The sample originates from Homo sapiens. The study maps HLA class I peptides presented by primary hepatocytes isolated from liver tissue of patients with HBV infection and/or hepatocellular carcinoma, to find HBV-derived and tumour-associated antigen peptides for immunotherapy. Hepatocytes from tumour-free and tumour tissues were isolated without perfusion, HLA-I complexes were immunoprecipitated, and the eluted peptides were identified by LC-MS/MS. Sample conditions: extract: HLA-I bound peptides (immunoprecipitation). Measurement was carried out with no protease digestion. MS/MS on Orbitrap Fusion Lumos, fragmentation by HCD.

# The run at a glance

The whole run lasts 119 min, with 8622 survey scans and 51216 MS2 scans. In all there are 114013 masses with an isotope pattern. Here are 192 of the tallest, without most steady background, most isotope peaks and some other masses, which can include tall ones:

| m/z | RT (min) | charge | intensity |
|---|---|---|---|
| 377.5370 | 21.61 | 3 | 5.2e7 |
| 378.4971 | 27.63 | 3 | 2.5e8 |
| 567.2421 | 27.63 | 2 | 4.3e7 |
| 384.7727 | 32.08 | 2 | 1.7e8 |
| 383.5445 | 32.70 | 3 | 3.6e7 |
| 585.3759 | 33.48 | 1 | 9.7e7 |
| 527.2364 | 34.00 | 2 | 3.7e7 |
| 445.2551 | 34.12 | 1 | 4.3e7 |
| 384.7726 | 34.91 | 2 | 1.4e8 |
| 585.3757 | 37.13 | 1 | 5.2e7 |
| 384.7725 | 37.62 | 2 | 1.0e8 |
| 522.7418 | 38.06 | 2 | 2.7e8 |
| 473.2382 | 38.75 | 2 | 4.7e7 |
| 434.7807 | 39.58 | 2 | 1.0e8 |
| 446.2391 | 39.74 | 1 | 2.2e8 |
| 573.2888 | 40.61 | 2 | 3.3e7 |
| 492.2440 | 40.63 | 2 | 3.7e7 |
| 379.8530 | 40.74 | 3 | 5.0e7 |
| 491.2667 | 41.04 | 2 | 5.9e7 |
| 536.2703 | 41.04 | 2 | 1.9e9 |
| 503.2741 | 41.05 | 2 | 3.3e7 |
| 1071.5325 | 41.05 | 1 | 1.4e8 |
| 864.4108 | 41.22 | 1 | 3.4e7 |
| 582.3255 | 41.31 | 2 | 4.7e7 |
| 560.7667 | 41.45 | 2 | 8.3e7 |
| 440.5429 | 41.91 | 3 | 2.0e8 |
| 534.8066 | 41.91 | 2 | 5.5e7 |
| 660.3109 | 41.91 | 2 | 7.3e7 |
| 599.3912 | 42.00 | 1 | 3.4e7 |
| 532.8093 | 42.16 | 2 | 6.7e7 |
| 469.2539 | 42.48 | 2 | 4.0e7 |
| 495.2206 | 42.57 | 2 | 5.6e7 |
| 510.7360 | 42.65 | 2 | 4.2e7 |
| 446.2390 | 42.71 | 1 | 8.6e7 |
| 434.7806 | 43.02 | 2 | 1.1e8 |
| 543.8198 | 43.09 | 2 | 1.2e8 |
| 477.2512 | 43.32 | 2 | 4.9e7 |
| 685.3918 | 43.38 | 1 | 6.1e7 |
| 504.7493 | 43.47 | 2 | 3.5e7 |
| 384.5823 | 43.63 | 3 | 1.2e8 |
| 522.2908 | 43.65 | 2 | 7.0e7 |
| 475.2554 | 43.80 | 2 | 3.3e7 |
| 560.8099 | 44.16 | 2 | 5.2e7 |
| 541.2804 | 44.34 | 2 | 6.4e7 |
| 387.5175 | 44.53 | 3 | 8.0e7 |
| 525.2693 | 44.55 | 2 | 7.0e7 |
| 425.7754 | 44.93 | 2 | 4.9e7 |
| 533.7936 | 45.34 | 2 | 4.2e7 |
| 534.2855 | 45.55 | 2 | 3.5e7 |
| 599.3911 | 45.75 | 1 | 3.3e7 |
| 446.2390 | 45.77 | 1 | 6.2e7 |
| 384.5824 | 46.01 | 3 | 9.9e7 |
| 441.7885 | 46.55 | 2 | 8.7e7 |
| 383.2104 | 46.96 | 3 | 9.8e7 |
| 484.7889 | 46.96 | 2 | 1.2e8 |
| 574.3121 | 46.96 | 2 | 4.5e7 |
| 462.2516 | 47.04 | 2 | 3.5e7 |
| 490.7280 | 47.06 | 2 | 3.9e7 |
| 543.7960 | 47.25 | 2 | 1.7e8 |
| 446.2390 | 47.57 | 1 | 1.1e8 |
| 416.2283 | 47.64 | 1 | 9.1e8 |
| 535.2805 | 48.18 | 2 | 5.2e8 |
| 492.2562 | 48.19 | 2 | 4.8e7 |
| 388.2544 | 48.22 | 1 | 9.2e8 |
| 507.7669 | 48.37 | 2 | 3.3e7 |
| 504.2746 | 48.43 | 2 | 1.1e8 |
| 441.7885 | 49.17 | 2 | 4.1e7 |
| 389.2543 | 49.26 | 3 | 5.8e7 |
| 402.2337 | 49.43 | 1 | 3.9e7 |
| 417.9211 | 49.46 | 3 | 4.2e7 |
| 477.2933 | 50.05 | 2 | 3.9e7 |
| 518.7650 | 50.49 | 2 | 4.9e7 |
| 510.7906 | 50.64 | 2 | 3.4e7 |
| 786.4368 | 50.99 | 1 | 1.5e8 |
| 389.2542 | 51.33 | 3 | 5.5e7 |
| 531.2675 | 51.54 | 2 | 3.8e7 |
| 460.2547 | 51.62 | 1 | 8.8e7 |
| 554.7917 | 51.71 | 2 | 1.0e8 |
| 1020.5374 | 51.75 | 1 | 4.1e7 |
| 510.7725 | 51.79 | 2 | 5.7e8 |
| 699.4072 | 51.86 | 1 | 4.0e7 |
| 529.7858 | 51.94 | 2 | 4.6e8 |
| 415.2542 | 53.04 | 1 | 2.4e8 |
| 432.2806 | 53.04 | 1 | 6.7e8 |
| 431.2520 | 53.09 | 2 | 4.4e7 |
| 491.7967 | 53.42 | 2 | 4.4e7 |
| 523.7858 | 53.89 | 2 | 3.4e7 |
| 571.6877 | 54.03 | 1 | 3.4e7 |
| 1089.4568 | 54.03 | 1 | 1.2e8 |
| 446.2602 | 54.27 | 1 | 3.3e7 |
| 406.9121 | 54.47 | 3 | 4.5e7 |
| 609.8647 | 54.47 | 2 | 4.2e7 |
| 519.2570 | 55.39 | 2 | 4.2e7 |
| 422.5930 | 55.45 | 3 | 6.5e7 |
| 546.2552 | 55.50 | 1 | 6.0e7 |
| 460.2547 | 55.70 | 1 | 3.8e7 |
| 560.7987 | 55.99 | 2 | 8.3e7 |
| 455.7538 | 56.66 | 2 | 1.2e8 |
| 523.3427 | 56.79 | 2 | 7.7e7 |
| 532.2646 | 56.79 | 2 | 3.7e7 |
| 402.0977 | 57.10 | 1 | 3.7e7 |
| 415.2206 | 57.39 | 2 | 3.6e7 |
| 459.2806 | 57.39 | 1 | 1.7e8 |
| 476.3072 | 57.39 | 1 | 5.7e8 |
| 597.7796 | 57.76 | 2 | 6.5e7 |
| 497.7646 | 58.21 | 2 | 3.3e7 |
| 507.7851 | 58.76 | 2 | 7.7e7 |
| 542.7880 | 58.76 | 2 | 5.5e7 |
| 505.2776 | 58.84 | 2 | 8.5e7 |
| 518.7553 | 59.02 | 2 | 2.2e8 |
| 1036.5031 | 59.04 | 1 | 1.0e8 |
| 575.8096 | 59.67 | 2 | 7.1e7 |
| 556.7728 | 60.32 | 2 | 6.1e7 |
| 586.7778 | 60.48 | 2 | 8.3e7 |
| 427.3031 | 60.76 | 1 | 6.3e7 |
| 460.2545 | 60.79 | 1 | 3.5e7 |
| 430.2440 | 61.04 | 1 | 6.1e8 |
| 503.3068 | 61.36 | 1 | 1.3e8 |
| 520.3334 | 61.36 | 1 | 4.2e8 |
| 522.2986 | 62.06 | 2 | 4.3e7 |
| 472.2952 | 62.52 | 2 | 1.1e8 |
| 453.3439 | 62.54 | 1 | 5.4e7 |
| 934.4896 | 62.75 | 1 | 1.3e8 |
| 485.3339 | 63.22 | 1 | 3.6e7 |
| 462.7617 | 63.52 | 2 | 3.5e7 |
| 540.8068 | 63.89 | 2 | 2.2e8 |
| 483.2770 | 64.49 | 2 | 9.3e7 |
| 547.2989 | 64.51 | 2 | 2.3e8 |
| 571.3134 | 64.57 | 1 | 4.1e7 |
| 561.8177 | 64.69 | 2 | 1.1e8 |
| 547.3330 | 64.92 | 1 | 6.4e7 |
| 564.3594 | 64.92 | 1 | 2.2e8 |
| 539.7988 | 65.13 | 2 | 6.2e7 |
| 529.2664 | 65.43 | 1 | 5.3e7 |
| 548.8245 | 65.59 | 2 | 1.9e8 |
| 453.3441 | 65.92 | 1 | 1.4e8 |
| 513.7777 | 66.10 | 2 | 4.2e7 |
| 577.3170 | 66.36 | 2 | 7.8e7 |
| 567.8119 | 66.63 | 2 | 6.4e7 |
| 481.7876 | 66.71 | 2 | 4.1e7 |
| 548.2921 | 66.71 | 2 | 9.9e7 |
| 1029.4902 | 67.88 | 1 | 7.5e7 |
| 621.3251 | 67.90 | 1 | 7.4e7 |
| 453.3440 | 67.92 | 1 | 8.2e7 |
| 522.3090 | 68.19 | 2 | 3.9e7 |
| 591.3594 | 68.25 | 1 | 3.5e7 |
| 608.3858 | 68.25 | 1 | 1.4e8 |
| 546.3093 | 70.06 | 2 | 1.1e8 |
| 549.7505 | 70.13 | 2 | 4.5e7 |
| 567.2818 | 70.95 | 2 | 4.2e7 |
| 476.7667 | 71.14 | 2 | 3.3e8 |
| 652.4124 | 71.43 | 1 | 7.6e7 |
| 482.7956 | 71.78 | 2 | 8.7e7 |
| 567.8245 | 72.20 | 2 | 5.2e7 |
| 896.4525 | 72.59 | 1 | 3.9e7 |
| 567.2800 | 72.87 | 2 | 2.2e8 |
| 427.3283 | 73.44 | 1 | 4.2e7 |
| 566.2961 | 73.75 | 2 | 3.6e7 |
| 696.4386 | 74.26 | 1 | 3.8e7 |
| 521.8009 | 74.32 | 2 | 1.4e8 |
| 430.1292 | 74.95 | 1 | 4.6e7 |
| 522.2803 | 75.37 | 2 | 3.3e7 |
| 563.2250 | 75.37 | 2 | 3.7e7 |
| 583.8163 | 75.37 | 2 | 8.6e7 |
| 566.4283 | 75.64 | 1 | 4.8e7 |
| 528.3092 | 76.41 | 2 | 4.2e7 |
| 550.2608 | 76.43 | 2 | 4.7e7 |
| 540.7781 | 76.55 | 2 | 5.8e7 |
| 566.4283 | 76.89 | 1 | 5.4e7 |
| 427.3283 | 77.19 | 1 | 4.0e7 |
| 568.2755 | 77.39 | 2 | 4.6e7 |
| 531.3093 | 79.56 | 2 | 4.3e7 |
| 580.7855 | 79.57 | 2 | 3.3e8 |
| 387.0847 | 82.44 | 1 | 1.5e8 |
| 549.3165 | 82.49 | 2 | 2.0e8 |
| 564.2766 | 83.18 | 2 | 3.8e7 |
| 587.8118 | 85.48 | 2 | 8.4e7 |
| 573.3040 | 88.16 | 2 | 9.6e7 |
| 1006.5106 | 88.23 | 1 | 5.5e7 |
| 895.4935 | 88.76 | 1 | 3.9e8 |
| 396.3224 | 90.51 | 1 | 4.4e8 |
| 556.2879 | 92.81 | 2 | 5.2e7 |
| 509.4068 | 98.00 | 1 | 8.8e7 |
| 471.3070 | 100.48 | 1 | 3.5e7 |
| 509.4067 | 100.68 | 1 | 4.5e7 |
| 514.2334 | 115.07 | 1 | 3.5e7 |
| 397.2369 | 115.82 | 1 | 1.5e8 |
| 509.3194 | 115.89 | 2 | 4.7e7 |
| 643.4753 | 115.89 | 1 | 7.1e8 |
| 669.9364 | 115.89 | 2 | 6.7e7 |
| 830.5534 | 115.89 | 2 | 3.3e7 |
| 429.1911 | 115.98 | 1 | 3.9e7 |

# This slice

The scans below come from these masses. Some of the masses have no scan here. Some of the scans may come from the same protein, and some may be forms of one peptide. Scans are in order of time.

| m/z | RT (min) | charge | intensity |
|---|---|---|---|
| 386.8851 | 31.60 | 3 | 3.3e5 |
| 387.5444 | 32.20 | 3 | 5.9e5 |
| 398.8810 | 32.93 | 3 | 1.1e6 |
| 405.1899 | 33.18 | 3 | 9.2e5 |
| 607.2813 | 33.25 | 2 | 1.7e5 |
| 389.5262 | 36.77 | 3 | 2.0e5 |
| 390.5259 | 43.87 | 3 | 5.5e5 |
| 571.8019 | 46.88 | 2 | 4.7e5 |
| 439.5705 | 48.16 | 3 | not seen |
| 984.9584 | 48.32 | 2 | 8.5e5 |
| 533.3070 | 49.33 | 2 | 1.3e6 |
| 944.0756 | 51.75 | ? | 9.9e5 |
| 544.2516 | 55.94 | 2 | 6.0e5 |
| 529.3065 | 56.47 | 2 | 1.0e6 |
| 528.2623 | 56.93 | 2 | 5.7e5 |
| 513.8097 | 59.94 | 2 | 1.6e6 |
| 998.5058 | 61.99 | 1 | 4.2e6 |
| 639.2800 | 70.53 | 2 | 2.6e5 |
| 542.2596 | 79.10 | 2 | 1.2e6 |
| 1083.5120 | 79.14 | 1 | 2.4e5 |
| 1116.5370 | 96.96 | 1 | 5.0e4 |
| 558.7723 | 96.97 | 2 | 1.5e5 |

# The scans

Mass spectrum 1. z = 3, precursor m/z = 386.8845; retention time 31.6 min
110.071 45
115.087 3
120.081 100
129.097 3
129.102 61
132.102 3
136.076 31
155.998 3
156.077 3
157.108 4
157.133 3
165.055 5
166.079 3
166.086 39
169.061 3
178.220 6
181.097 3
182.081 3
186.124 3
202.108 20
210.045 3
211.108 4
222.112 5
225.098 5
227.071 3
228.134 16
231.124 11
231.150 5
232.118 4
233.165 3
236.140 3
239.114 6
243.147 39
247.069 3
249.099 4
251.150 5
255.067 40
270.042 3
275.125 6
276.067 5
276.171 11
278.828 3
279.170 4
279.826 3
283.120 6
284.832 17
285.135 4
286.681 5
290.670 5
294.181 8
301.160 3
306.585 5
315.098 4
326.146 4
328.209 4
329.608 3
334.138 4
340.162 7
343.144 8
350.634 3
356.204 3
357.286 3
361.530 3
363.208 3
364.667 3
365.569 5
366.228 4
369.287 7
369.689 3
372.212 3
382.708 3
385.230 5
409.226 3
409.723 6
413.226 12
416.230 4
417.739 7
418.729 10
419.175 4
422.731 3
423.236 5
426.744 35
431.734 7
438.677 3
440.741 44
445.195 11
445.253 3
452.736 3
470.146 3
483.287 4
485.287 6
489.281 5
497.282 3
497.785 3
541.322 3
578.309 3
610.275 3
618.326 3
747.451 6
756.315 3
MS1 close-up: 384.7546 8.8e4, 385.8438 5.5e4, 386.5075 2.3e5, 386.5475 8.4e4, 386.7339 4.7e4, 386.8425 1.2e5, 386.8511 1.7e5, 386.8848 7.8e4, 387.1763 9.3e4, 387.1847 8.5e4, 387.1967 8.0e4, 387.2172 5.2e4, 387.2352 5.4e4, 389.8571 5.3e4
What each peak is: y1 +F (166.086); y2 +L (279.170); y3 +H (416.230); y5 +TT (618.326); b3 +RQA (356.204); b4 +G (413.226); b5 +K (541.322); b7++ +TT (372.212); b8++ +H (440.741); b9++ +L (497.282); b7-H2O++ (363.208); b8-H2O++ (431.734); a3 (328.209); a4 (385.230); TTH internal (340.162); Imm-H (110.071); Imm-F (120.081); b9++ 13C (497.785)
Leading candidate: RQAGKTTHLF (0.99)
Protein: Vacuolar protein sorting-associated protein 11 homolog (VPS11, Q9H270)

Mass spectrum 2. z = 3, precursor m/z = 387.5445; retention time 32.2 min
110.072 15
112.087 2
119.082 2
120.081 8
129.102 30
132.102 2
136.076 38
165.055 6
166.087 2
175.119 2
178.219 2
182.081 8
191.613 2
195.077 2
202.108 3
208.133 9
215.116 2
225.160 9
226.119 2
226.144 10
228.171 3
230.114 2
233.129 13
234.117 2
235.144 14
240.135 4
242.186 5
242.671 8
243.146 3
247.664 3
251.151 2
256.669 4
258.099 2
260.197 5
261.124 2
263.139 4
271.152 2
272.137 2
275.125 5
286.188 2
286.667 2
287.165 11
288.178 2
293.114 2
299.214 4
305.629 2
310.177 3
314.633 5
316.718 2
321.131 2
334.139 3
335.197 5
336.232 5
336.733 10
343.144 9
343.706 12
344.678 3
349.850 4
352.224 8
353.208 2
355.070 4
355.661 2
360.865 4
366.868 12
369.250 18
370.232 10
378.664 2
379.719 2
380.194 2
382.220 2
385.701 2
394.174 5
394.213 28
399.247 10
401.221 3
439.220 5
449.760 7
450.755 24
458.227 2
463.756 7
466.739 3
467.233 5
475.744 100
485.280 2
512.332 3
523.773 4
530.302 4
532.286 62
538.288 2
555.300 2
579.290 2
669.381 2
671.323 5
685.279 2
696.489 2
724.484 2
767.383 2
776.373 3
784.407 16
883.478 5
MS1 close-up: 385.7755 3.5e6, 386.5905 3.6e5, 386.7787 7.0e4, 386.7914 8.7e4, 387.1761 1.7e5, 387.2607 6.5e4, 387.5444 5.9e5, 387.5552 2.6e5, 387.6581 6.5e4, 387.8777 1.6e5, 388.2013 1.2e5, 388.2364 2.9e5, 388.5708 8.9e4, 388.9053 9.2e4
What each peak is: y1 +I (132.102); y4 +QNR (530.302); y5++ +R (343.706); y6++ +D (401.221); y7++ +V (450.755); y8++ +Y (532.286); b2 +PY (261.124); b6++ (380.194); y5-NH3 (669.381); y5-NH3++ (335.197); y6-NH3 (784.407); y7-NH3 (883.478); y8-NH3++ (523.773); a2 (233.129); Imm-R-NH3 (112.087); Imm-Y (136.076)
Leading candidate: PYVDRQNRI (0.99)
Protein: Pleckstrin homology domain-containing family A member 2 (PLEKHA2, Q9HB19) (or a close relative)

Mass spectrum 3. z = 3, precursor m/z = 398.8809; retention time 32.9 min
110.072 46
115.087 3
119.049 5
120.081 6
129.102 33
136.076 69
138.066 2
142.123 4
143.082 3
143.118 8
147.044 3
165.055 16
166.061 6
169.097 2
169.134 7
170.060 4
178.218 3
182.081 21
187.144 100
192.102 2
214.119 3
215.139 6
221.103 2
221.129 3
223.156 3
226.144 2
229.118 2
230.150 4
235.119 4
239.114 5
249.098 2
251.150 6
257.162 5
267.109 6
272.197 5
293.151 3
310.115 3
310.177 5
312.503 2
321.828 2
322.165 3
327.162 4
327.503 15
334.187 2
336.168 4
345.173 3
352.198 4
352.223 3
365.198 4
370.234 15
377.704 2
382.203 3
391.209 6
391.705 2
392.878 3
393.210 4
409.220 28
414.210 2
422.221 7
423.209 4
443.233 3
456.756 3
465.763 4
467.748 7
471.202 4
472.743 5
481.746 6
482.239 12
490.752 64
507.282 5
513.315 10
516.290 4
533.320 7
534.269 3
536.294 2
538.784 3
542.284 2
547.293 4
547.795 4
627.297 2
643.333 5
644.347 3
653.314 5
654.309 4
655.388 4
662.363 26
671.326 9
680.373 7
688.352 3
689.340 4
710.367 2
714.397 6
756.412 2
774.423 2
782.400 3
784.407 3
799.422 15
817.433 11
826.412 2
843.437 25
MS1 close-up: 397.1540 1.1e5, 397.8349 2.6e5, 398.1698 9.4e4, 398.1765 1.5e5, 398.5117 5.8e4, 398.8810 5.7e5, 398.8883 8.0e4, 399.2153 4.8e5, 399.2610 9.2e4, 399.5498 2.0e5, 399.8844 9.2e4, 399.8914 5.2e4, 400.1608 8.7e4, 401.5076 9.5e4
What each peak is: y1 +Y (182.081); y2 +K (310.177); y5 +RFT (714.397); y6 +E (843.437); y6++ (422.221); y7++ +H (490.752); y7+++ (327.503); y8++ +L (547.293); y8+++ (365.198); b2 +TL (215.139); b3 +H (352.198); b6 +ERF (784.407); b7++ +T (443.233); b8++ +K (507.282); y2-NH3 (293.151); y6-NH3 (826.412); y7-H2O++ (481.746); y7-NH3++ (482.239); y8-NH3++ (538.784); b3-H2O (334.187); a2 (187.144); a6 (756.412); precursor-H2O+++ (392.878); precursor-NH3+++ (393.210); LH-CO internal (223.156); TK internal (230.150); HE-CO internal (239.114); HE-H2O internal (249.098); LH internal (251.150); HE internal (267.109); HER internal (423.209); RFTK internal (533.320); ERFT internal (534.269); LHER internal (536.294); Imm-H (110.072); Imm-F (120.081); Imm-Y (136.076); y8++ 13C (547.795)
Leading candidate: TLHERFTKY (0.99)
Protein: Thyroid hormone receptor-associated protein 3 (THRAP3, Q9Y2W1)

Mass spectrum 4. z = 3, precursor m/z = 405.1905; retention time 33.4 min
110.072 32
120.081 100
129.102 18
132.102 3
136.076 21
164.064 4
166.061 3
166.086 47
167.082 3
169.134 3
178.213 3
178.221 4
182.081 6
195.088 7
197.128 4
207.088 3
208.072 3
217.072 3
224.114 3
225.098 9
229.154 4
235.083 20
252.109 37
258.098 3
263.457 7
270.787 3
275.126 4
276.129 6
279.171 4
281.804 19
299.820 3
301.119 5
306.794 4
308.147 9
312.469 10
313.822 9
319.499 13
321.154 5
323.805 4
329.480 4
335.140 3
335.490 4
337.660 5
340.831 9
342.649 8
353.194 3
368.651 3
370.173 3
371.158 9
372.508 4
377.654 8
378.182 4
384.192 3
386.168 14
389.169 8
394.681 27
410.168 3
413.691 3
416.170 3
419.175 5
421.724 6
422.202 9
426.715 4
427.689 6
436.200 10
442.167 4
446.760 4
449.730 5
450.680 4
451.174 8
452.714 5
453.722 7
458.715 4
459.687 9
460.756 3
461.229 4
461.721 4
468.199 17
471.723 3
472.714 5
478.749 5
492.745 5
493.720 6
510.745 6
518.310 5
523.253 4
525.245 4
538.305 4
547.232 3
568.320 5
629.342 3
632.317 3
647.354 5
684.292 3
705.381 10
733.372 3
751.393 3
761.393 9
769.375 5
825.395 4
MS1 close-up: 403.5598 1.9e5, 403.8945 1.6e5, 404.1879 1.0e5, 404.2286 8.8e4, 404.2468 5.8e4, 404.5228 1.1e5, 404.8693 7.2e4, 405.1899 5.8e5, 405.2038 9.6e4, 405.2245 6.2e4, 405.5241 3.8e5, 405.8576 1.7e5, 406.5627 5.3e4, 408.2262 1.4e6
What each peak is: y1 +F (166.086); y2 +L (279.171); y6 (825.395); b2 +NH (252.109); b3 +H (389.169); b3++ (195.088); b6++ +NER (394.681); b7++ +M[Oxidation] (468.199); y4-CH4SO (518.310); y5-CH4SO (647.354); y6-CH4SO (761.393); b2-NH3 (235.083); b3-H2O (371.158); b6-NH3++ (386.168); b7-NH3++ (459.687); a2 (224.114); HH internal (275.126); NERM[Oxidation] internal (547.232); Imm-H (110.072); Imm-F (120.081)
Leading candidate: NHHNERM[Oxidation]LF (0.99)
Protein: Poly [ADP-ribose] polymerase tankyrase-1 (TNKS, O95271)

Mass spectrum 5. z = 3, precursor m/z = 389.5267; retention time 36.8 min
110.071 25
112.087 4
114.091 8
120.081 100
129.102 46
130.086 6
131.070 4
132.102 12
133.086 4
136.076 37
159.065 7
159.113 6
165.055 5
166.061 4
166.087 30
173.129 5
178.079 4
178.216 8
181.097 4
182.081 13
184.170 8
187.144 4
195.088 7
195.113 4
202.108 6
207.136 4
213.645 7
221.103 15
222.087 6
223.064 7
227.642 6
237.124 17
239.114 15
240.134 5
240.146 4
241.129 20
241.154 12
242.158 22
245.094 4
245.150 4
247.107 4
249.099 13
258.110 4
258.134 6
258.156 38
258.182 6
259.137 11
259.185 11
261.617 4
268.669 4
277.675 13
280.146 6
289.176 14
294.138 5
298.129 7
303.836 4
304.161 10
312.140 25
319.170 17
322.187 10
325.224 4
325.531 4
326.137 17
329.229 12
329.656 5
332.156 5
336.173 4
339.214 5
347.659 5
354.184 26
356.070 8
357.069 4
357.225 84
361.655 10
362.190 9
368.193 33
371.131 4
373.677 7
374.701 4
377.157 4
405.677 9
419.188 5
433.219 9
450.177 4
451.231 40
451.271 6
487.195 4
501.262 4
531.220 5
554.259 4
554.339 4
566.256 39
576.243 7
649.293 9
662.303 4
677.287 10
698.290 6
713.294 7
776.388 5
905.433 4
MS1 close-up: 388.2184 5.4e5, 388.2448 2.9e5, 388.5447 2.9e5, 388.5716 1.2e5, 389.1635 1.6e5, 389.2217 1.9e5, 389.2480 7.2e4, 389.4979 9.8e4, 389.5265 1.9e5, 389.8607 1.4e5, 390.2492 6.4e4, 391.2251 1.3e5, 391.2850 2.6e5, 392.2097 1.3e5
What each peak is: y1 +F (166.087); y2 +R (322.187); y3 +E (451.231); y4 +D (566.256); y5 +M[Oxidation] (713.294); y6++ +P (405.677); b2 +TR (258.156); b3 +V (357.225); b4++ +P (227.642); y3-H2O (433.219); y5-CH4SO (649.293); y6-CH4SO++ (373.677); b2-H2O (240.146); b2-NH3 (241.129); b3-H2O (339.214); a3 (329.229); precursor-CH4SO+++ (368.193); Imm-R-NH3 (112.087); Imm-F (120.081)
Leading candidate: TRVPM[Oxidation]DERF (0.99)
Protein: Tyrosine-protein phosphatase non-receptor type 14 (PTPN14, Q15678)

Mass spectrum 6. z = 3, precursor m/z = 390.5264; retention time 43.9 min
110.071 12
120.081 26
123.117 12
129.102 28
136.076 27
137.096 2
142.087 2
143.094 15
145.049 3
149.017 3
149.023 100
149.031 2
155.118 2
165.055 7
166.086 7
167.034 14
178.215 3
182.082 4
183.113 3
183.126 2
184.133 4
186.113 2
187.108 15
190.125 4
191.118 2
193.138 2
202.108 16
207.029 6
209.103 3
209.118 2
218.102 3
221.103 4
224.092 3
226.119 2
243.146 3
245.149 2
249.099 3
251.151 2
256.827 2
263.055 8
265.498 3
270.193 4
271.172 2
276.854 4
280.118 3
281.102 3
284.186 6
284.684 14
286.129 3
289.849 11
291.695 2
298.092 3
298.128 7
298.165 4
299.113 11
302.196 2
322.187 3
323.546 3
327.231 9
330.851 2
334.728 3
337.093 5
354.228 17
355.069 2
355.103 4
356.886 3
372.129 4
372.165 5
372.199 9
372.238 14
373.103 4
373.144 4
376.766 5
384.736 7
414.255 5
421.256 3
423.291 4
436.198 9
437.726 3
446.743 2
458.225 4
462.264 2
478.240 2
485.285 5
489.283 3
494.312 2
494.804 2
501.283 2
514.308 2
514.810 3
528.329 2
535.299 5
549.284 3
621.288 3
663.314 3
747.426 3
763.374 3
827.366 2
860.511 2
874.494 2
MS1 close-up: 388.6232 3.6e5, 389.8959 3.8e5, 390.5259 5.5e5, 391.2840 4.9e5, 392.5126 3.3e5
What each peak is: y3 +RNM[Oxidation] (436.198); y4 +L (549.284); y6 +DY (827.366); y7++ +K (478.240); b4 (458.225); b5 +Y (621.288); y3-CH4SO (372.199); y4-CH4SO (485.285); y6-CH4SO (763.374); b4-NH3++ (221.103); a2 (187.108); Imm-Y (136.076)
Leading candidate: DVKDYLRNM[Oxidation] (0.90)
Protein: Cell cycle progression protein 1 (CCPG1, Q9ULG6)

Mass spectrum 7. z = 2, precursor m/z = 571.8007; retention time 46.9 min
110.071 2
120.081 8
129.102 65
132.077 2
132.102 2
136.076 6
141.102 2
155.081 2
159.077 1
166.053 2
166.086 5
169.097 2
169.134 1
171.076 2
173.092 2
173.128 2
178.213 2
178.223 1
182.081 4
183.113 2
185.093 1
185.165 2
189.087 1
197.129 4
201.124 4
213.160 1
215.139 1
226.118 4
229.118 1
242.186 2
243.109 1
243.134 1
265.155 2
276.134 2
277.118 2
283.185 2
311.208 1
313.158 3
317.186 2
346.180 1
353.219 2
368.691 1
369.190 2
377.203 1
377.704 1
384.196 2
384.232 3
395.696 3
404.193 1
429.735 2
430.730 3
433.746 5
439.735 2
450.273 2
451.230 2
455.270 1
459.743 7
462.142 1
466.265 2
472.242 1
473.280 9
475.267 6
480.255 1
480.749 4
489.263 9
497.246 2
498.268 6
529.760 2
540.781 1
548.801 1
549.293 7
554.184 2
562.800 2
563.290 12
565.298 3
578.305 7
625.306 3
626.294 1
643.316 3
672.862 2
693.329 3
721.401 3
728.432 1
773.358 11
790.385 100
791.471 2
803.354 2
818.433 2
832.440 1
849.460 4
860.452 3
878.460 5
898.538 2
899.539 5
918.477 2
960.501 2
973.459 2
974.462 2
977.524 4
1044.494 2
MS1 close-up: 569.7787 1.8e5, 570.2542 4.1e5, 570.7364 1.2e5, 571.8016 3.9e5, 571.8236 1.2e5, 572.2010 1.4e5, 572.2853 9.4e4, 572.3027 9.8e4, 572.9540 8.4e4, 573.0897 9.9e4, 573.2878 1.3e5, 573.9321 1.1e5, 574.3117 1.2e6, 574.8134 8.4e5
What each peak is: y1 +F (166.086); y4 +RQQ (578.305); y5 +D (693.329); y6 +P (790.385); y6++ (395.696); y7 +K (918.477); y7++ (459.743); b3 +[Gln->pyro-Glu]-QLK (353.219); b4 +P (450.273); b5 +D (565.298); b6 +R (721.401); b7 +Q (849.460); b8 +Q (977.524); b8++ (489.263); y2-H2O (276.134); y2-NH3 (277.118); y3-H2O (404.193); y6-NH3 (773.358); y7-NH3++ (451.230); b7-NH3 (832.440); b8-H2O++ (480.255); b8-NH3++ (480.749); a2 (197.129); precursor-H2O++ (562.800); precursor-NH3++ (563.290); LK internal (242.186); PDR internal (369.190); PDRQ internal (497.246); PDRQQ internal (625.306); Imm-F (120.081)
Leading candidate: [Gln->pyro-Glu]-QLKPDRQQF (0.99)
Protein: Heterogeneous nuclear ribonucleoprotein U-like protein 1 (HNRNPUL1, Q9BUJ2)

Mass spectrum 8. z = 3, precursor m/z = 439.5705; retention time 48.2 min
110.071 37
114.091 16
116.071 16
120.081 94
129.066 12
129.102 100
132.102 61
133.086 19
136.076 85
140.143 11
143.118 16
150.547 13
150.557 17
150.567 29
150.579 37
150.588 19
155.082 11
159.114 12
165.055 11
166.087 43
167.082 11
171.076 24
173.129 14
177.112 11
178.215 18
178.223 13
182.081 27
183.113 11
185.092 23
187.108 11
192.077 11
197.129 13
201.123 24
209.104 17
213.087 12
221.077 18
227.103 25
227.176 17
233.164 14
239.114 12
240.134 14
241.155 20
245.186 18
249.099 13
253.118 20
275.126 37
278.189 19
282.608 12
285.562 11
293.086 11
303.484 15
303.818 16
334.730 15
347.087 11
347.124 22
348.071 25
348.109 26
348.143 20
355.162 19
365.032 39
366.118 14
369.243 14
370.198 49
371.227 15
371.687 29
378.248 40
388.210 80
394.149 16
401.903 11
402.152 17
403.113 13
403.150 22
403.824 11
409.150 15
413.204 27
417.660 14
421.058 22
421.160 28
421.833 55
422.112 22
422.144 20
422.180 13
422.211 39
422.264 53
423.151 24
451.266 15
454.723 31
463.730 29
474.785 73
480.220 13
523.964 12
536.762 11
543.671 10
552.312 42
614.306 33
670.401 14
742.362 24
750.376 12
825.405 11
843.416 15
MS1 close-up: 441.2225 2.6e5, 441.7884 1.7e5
What each peak is: y1 +L (132.102); y2 +L (245.186); b2 +HH (275.126); b3 +I (388.210); b5 +PE (614.306); b6 +Q (742.362); b6++ (371.687); b7 +T (843.416); b7++ (422.211); b9++ +TQ (536.762); y1-H2O (114.091); y2-H2O (227.176); b3-H2O (370.198); b7-H2O (825.405); b7-H2O++ (413.204); b8-H2O++ (463.730); PEQ internal (355.162); Imm-H (110.071)
Leading candidate: HHIPEQTTQLL (0.99)
Protein: Vacuolar protein sorting-associated protein 11 homolog (VPS11, Q9H270)

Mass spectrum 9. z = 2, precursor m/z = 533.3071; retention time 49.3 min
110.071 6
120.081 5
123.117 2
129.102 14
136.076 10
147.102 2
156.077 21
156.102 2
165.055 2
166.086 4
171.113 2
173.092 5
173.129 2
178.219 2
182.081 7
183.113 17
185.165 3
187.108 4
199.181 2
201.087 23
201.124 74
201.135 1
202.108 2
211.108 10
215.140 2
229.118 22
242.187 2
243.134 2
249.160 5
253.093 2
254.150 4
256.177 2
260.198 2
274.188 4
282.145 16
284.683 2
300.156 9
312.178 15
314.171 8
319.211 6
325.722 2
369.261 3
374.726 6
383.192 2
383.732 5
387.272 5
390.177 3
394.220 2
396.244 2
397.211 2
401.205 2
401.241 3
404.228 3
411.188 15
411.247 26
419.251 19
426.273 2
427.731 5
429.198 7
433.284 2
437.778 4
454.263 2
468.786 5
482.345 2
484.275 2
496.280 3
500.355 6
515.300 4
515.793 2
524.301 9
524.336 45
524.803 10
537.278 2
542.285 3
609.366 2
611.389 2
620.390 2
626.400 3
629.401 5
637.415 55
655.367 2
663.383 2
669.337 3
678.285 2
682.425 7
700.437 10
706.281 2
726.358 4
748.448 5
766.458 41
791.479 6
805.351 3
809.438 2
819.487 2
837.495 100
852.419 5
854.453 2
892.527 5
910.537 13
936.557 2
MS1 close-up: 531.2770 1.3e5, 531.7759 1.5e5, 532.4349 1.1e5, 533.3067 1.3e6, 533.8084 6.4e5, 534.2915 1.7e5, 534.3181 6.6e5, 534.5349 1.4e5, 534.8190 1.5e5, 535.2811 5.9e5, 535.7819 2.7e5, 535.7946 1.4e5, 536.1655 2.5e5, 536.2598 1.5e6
What each peak is: y1 +H (156.077); y2 +R (312.178); y3 +V (411.247); y4 +L (524.336); y5 +L (637.415); y5++ (319.211); y6 +E (766.458); y6++ (383.732); y7 +A (837.495); y7++ (419.251); y8 +V (936.557); y8++ (468.786); b2 +EV (229.118); b3 +A (300.156); b4 +E (429.198); b5 +L (542.285); b6 +L (655.367); b8 +VR (910.537); y3-NH3 (394.220); y5-NH3 (620.390); y6-H2O (748.448); y6-H2O++ (374.726); y7-H2O (819.487); b2-H2O (211.108); b3-H2O (282.145); b4-H2O (411.188); b8-H2O (892.527); a2 (201.124); a4 (401.205); precursor-H2O++ (524.301); VA internal (171.113); AE-CO internal (173.092); AE internal (201.087); EL-CO internal (215.140); EL internal (243.134); VR internal (256.177); AEL internal (314.171); LVR internal (369.261); LLVR internal (482.345); Imm-H (110.071); precursor-H2O++ 13C (524.803)
Leading candidate: EVAELLVRH (0.99)
Protein: Poly [ADP-ribose] polymerase tankyrase-1 (TNKS, O95271)

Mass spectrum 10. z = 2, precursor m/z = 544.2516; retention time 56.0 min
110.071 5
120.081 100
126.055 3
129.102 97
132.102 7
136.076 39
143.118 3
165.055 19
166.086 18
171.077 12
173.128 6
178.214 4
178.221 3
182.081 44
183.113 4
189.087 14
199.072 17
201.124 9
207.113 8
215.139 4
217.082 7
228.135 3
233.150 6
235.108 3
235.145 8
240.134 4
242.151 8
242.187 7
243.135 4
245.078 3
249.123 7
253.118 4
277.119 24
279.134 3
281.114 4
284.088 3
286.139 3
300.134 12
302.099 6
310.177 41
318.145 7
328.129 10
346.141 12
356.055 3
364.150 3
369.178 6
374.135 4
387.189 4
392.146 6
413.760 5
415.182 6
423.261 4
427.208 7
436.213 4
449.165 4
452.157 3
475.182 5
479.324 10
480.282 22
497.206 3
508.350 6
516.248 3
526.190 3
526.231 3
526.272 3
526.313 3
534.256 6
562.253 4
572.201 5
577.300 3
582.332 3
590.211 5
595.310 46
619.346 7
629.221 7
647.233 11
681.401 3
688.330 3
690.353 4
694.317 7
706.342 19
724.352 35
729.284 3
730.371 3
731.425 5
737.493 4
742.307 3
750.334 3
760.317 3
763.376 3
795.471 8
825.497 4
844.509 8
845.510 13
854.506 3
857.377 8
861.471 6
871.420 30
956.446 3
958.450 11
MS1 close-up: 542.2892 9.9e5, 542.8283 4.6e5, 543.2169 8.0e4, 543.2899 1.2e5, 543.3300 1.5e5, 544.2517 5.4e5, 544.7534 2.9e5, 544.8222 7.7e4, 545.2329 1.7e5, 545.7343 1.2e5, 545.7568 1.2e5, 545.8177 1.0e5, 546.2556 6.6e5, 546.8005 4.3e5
What each peak is: y1 +Y (182.081); y2 +K (310.177); y3 +L (423.261); y4 +G (480.282); y5 +D (595.310); y6 +E (724.352); y7 +F (871.420); y7++ (436.213); y8 +S (958.450); b2 +ES (217.082); b3 +F (364.150); y5-H2O (577.300); y6-H2O (706.342); y7-H2O++ (427.208); b2-H2O (199.072); b3-H2O (346.141); b4-H2O (475.182); b5-H2O (590.211); b6-H2O (647.233); b7-H2O (760.317); a2 (189.087); SF-CO internal (207.113); SF internal (235.108); LK internal (242.187); ED internal (245.078); FE-CO internal (249.123); FE internal (277.119); EDG-H2O internal (284.088); DGL internal (286.139); EDG internal (302.099); FED-H2O internal (374.135); FED internal (392.146); EDGL internal (415.182); FEDG internal (449.165); Imm-F (120.081); Imm-Y (136.076)
Leading candidate: ESFEDGLKY (0.99)
Protein: Nuclear receptor corepressor 1 (NCOR1, O75376)

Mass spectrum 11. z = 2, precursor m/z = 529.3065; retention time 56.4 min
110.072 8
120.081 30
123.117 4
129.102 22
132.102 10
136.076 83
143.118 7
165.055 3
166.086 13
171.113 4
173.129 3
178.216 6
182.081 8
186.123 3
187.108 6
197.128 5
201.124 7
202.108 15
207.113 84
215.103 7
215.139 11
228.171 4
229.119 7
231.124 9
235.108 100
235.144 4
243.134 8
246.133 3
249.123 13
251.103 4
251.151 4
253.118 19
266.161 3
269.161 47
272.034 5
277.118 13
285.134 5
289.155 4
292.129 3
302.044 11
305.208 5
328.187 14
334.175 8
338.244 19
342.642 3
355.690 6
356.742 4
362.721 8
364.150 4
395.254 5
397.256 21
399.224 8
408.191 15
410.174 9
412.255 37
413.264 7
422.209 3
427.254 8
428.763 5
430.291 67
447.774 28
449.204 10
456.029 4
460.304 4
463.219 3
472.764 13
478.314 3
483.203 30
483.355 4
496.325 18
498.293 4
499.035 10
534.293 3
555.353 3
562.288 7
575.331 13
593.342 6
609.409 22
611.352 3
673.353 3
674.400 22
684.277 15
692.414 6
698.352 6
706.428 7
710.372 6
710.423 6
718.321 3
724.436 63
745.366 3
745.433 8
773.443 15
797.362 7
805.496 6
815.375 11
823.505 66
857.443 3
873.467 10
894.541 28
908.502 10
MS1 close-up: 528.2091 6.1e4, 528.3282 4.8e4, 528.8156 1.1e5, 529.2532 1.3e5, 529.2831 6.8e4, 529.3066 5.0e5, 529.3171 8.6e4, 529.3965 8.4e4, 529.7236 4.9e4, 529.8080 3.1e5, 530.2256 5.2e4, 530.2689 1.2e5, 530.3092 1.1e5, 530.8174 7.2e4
What each peak is: y1 +I (132.102); y2 +H (269.161); y3 +K (397.256); y4 +V (496.325); y5 +L (609.409); y5++ (305.208); y6 +D (724.436); y6++ (362.721); y7 +V (823.505); y7++ (412.255); y8 +A (894.541); y8++ (447.774); b2 +YA (235.108); b3 +V (334.175); b4 +D (449.204); b5 +L (562.288); y2-H2O (251.151); y4-H2O (478.314); y6-H2O (706.428); y7-H2O (805.496); b8-H2O (908.502); a2 (207.113); a5 (534.293); AV-CO internal (143.118); AV internal (171.113); VD-CO internal (187.108); DL-CO internal (201.124); VD internal (215.103); VK internal (228.171); DL internal (229.119); KH internal (266.161); VDL internal (328.187); AVDL internal (399.224); VDLV internal (427.254); Imm-H (110.072); Imm-Y (136.076)
Leading candidate: YAVDLVKHI (0.99)
Protein: Methylenetetrahydrofolate reductase (NADPH) (MTHFR, P42898)

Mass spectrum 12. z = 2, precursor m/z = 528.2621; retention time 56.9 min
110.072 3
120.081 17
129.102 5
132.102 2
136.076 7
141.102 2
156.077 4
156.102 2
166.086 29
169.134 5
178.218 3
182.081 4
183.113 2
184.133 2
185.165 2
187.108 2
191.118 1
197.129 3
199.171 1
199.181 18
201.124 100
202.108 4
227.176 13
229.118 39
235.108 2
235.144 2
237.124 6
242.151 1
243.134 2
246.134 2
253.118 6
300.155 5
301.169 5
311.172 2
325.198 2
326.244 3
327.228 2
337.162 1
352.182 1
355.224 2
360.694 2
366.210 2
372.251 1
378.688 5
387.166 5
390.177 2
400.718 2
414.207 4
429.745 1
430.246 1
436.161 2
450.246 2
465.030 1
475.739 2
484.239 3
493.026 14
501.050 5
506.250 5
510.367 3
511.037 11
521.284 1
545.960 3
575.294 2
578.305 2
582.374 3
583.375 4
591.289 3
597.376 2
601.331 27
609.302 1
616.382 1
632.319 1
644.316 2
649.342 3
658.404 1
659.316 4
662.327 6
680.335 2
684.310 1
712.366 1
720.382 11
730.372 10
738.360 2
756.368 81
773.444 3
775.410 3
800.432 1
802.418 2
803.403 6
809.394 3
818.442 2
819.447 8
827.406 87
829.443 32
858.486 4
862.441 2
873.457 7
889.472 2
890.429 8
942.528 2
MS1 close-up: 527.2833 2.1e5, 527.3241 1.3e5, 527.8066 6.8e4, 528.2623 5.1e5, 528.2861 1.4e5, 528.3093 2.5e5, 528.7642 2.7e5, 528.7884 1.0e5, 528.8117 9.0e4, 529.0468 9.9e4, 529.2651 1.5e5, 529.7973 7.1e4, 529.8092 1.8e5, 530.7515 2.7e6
What each peak is: y1 +F (166.086); y2 +S (253.118); y5 +RYS (659.316); y6 +P (756.368); y6++ (378.688); y7 +A (827.406); y7++ (414.207); b2 +DI (229.118); b3 +A (300.155); b7 (803.403); b8 +S (890.429); y2-H2O (235.108); y6-H2O (738.360); y7-H2O (809.394); a2 (201.124); a7 (775.410); a8 (862.441); APR internal (325.198); PRYSS internal (591.289); Imm-F (120.081); Imm-Y (136.076)
Leading candidate: DIAPRYSSF (0.99)
Protein: Sodium-dependent phosphate transport protein 4 (SLC17A3, O00476)
Likely co-fragmented peptide: LIVEPSREL [z=2] - y1 (132.102); b2 (227.176); b3 (326.244); y5 (601.331); y6 (730.372); y7 (829.443); y8 (942.528)

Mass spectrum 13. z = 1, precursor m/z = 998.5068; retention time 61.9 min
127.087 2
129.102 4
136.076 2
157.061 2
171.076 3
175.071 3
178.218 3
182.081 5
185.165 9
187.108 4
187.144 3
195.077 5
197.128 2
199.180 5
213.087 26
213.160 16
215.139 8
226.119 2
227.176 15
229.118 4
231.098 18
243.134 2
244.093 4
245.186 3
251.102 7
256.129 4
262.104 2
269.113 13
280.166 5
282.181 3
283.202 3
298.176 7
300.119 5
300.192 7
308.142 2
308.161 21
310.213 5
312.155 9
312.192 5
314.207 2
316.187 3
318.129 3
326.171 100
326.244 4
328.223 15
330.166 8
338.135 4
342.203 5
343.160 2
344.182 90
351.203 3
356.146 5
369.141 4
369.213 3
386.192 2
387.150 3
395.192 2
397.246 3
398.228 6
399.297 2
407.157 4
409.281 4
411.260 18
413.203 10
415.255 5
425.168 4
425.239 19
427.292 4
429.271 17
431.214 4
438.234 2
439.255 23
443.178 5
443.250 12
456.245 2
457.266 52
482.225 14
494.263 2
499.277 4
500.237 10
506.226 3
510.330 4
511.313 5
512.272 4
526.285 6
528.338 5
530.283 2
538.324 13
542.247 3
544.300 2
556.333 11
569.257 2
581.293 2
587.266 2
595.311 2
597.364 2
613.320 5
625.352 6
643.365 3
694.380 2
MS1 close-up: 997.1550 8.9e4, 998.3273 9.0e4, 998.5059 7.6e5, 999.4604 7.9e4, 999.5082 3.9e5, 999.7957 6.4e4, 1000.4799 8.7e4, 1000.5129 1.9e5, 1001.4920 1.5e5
What each peak is: y1 +Y (182.081); y2 +S (269.113); y3 +S (356.146); y4 +S (443.178); y5 +V (542.247); b2 +ET (231.098); b3 +I (344.182); b4 +L (457.266); b5 +V (556.333); b6 +S (643.365); y2-H2O (251.102); y3-H2O (338.135); y4-H2O (425.168); b4-H2O (439.255); b5-H2O (538.324); b6-H2O (625.352); a3 (316.187); a4 (429.271); a5 (528.338); SSS-H2O internal (244.093); SSS internal (262.104); LVS-H2O internal (282.181); LVS internal (300.192); TIL-H2O internal (310.213); ILV internal (326.244); TIL internal (328.223); TILV internal (427.292); Imm-Y (136.076)
Leading candidate: ETILVSSSY (0.99)
Protein: Sodium/bile acid cotransporter 5 (SLC10A5, Q5PT55)

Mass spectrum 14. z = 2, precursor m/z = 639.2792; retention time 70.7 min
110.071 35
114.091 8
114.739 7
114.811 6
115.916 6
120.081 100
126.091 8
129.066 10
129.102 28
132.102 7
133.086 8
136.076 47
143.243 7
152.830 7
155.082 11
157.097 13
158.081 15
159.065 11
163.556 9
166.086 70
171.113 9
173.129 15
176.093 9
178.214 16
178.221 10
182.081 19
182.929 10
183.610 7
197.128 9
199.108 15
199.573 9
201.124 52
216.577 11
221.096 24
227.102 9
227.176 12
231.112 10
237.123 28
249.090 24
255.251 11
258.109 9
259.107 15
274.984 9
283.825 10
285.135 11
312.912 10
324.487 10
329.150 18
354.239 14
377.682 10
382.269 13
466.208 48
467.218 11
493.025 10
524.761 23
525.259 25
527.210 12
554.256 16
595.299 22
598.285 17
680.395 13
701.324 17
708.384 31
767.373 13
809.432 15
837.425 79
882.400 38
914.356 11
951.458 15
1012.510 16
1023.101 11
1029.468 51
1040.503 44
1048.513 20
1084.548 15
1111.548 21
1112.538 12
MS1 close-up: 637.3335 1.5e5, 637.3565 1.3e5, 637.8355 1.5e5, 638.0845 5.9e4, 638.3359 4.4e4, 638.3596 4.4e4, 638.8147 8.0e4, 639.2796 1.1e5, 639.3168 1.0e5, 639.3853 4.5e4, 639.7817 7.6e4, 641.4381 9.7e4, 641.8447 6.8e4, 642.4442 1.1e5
What each peak is: y1 +Y (182.081); y2 +F (329.150); y3 +H (466.208); y6 +STI (767.373); y7 +D (882.400); y8 +F (1029.468); b2 +M[Oxidation]T (249.090); a2 (221.096); Imm-H (110.071); Imm-F (120.081); Imm-Y (136.076)
Leading candidate: M[Oxidation]TFDSTIHFY (0.99)
Protein: Protein transport protein Sec24B (SEC24B, O95487)

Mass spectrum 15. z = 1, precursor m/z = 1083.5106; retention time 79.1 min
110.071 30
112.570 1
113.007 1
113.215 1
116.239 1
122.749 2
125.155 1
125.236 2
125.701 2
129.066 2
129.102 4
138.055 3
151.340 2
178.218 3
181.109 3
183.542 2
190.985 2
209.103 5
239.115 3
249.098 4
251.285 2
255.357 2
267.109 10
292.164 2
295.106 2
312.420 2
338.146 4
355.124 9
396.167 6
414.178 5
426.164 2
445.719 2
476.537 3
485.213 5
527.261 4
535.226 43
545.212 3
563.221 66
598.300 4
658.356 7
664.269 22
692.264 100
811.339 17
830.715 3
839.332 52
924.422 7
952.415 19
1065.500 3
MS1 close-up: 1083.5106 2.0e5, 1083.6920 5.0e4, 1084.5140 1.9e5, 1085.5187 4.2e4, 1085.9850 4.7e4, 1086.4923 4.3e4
What each peak is: y5 (658.356); b3 +[Gln->pyro-Glu]-QQD (355.124); b4 +A (426.164); b5 +H (563.221); b6 +E (692.264); b7 +F (839.332); b8 +L (952.415); b5-H2O (545.212); a5 (535.226); a6 (664.269); a7 (811.339); a8 (924.422); precursor-H2O (1065.500); AH-CO internal (181.109); AH internal (209.103); HE-CO internal (239.115); HE-H2O internal (249.098); HE internal (267.109); AHE internal (338.146); HEF-H2O internal (396.167); HEF internal (414.178); AHEF internal (485.213); HEFL internal (527.261); Imm-H (110.071)
Leading candidate: [Gln->pyro-Glu]-QQDAHEFLI (0.99)
Protein: Ubiquitin carboxyl-terminal hydrolase 22 (USP22, Q9UPT9) (or a close relative)

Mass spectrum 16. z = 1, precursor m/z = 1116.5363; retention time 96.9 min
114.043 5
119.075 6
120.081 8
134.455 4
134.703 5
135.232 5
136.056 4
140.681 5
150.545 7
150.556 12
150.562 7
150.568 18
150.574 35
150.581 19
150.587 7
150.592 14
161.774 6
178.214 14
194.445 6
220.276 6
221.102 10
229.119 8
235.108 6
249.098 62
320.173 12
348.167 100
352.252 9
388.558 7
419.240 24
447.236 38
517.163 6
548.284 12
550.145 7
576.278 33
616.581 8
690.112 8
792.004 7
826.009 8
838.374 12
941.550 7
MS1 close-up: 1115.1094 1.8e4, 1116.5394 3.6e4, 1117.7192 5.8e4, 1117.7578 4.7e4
What each peak is: b2 +[Gln->pyro-Glu]-QH (249.098); b3 +V (348.167); b4 +V (447.236); b5 +E (576.278); b7 +FD (838.374); a2 (221.102); a3 (320.173); a4 (419.240); a5 (548.284); VE internal (229.119); Imm-F (120.081)
Leading candidate: [Gln->pyro-Glu]-QHVVEFDFL (0.99)
Protein: DNA topoisomerase I, mitochondrial (TOP1MT, Q969P6)

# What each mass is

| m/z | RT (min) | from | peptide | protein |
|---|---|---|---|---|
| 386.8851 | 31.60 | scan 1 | RQAGKTTHLF | VPS11 |
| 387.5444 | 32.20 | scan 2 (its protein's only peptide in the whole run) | PYVDRQNRI | PLEKHA2 (or a close relative) (rests on one peptide) |
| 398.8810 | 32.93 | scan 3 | TLHERFTKY | THRAP3 |
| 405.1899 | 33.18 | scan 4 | NHHNERM[Oxidation]LF | TNKS |
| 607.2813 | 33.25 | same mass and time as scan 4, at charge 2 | NHHNERM[Oxidation]LF | TNKS |
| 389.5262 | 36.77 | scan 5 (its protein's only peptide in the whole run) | TRVPM[Oxidation]DERF | PTPN14 (rests on one peptide) |
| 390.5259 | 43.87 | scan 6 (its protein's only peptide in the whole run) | DVKDYLRNM[Oxidation] | CCPG1 (rests on one peptide) |
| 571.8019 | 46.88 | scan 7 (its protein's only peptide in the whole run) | [Gln->pyro-Glu]-QLKPDRQQF | HNRNPUL1 (rests on one peptide) |
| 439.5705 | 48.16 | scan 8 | HHIPEQTTQLL | VPS11 |
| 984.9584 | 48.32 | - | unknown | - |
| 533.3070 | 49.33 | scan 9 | EVAELLVRH | TNKS |
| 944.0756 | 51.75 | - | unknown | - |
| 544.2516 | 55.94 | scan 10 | ESFEDGLKY | NCOR1 |
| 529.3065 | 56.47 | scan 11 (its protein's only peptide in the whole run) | YAVDLVKHI | MTHFR (rests on one peptide) |
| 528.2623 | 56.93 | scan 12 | DIAPRYSSF | SLC17A3 |
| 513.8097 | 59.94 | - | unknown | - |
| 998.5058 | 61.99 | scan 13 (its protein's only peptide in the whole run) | ETILVSSSY | SLC10A5 (rests on one peptide) |
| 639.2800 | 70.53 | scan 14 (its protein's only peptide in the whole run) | M[Oxidation]TFDSTIHFY | SEC24B (rests on one peptide) |
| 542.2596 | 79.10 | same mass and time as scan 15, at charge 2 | [Gln->pyro-Glu]-QQDAHEFLI | USP22 (or a close relative) |
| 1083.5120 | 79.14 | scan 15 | [Gln->pyro-Glu]-QQDAHEFLI | USP22 (or a close relative) |
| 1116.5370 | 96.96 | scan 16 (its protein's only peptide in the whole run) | [Gln->pyro-Glu]-QHVVEFDFL | TOP1MT (rests on one peptide) |
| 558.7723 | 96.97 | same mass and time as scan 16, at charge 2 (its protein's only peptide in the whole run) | [Gln->pyro-Glu]-QHVVEFDFL | TOP1MT (rests on one peptide) |

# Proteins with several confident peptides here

- Scans 1 and 8: 2 peptides of Vacuolar protein sorting-associated protein 11 homolog (VPS11, Q9H270). These scans cover residues 195-204 and 554-564 of its 941 residues.
- Scans 4 and 9: 2 peptides of Poly [ADP-ribose] polymerase tankyrase-1 (TNKS, O95271). These scans cover residues 731-739 and 1175-1183 of its 1327 residues.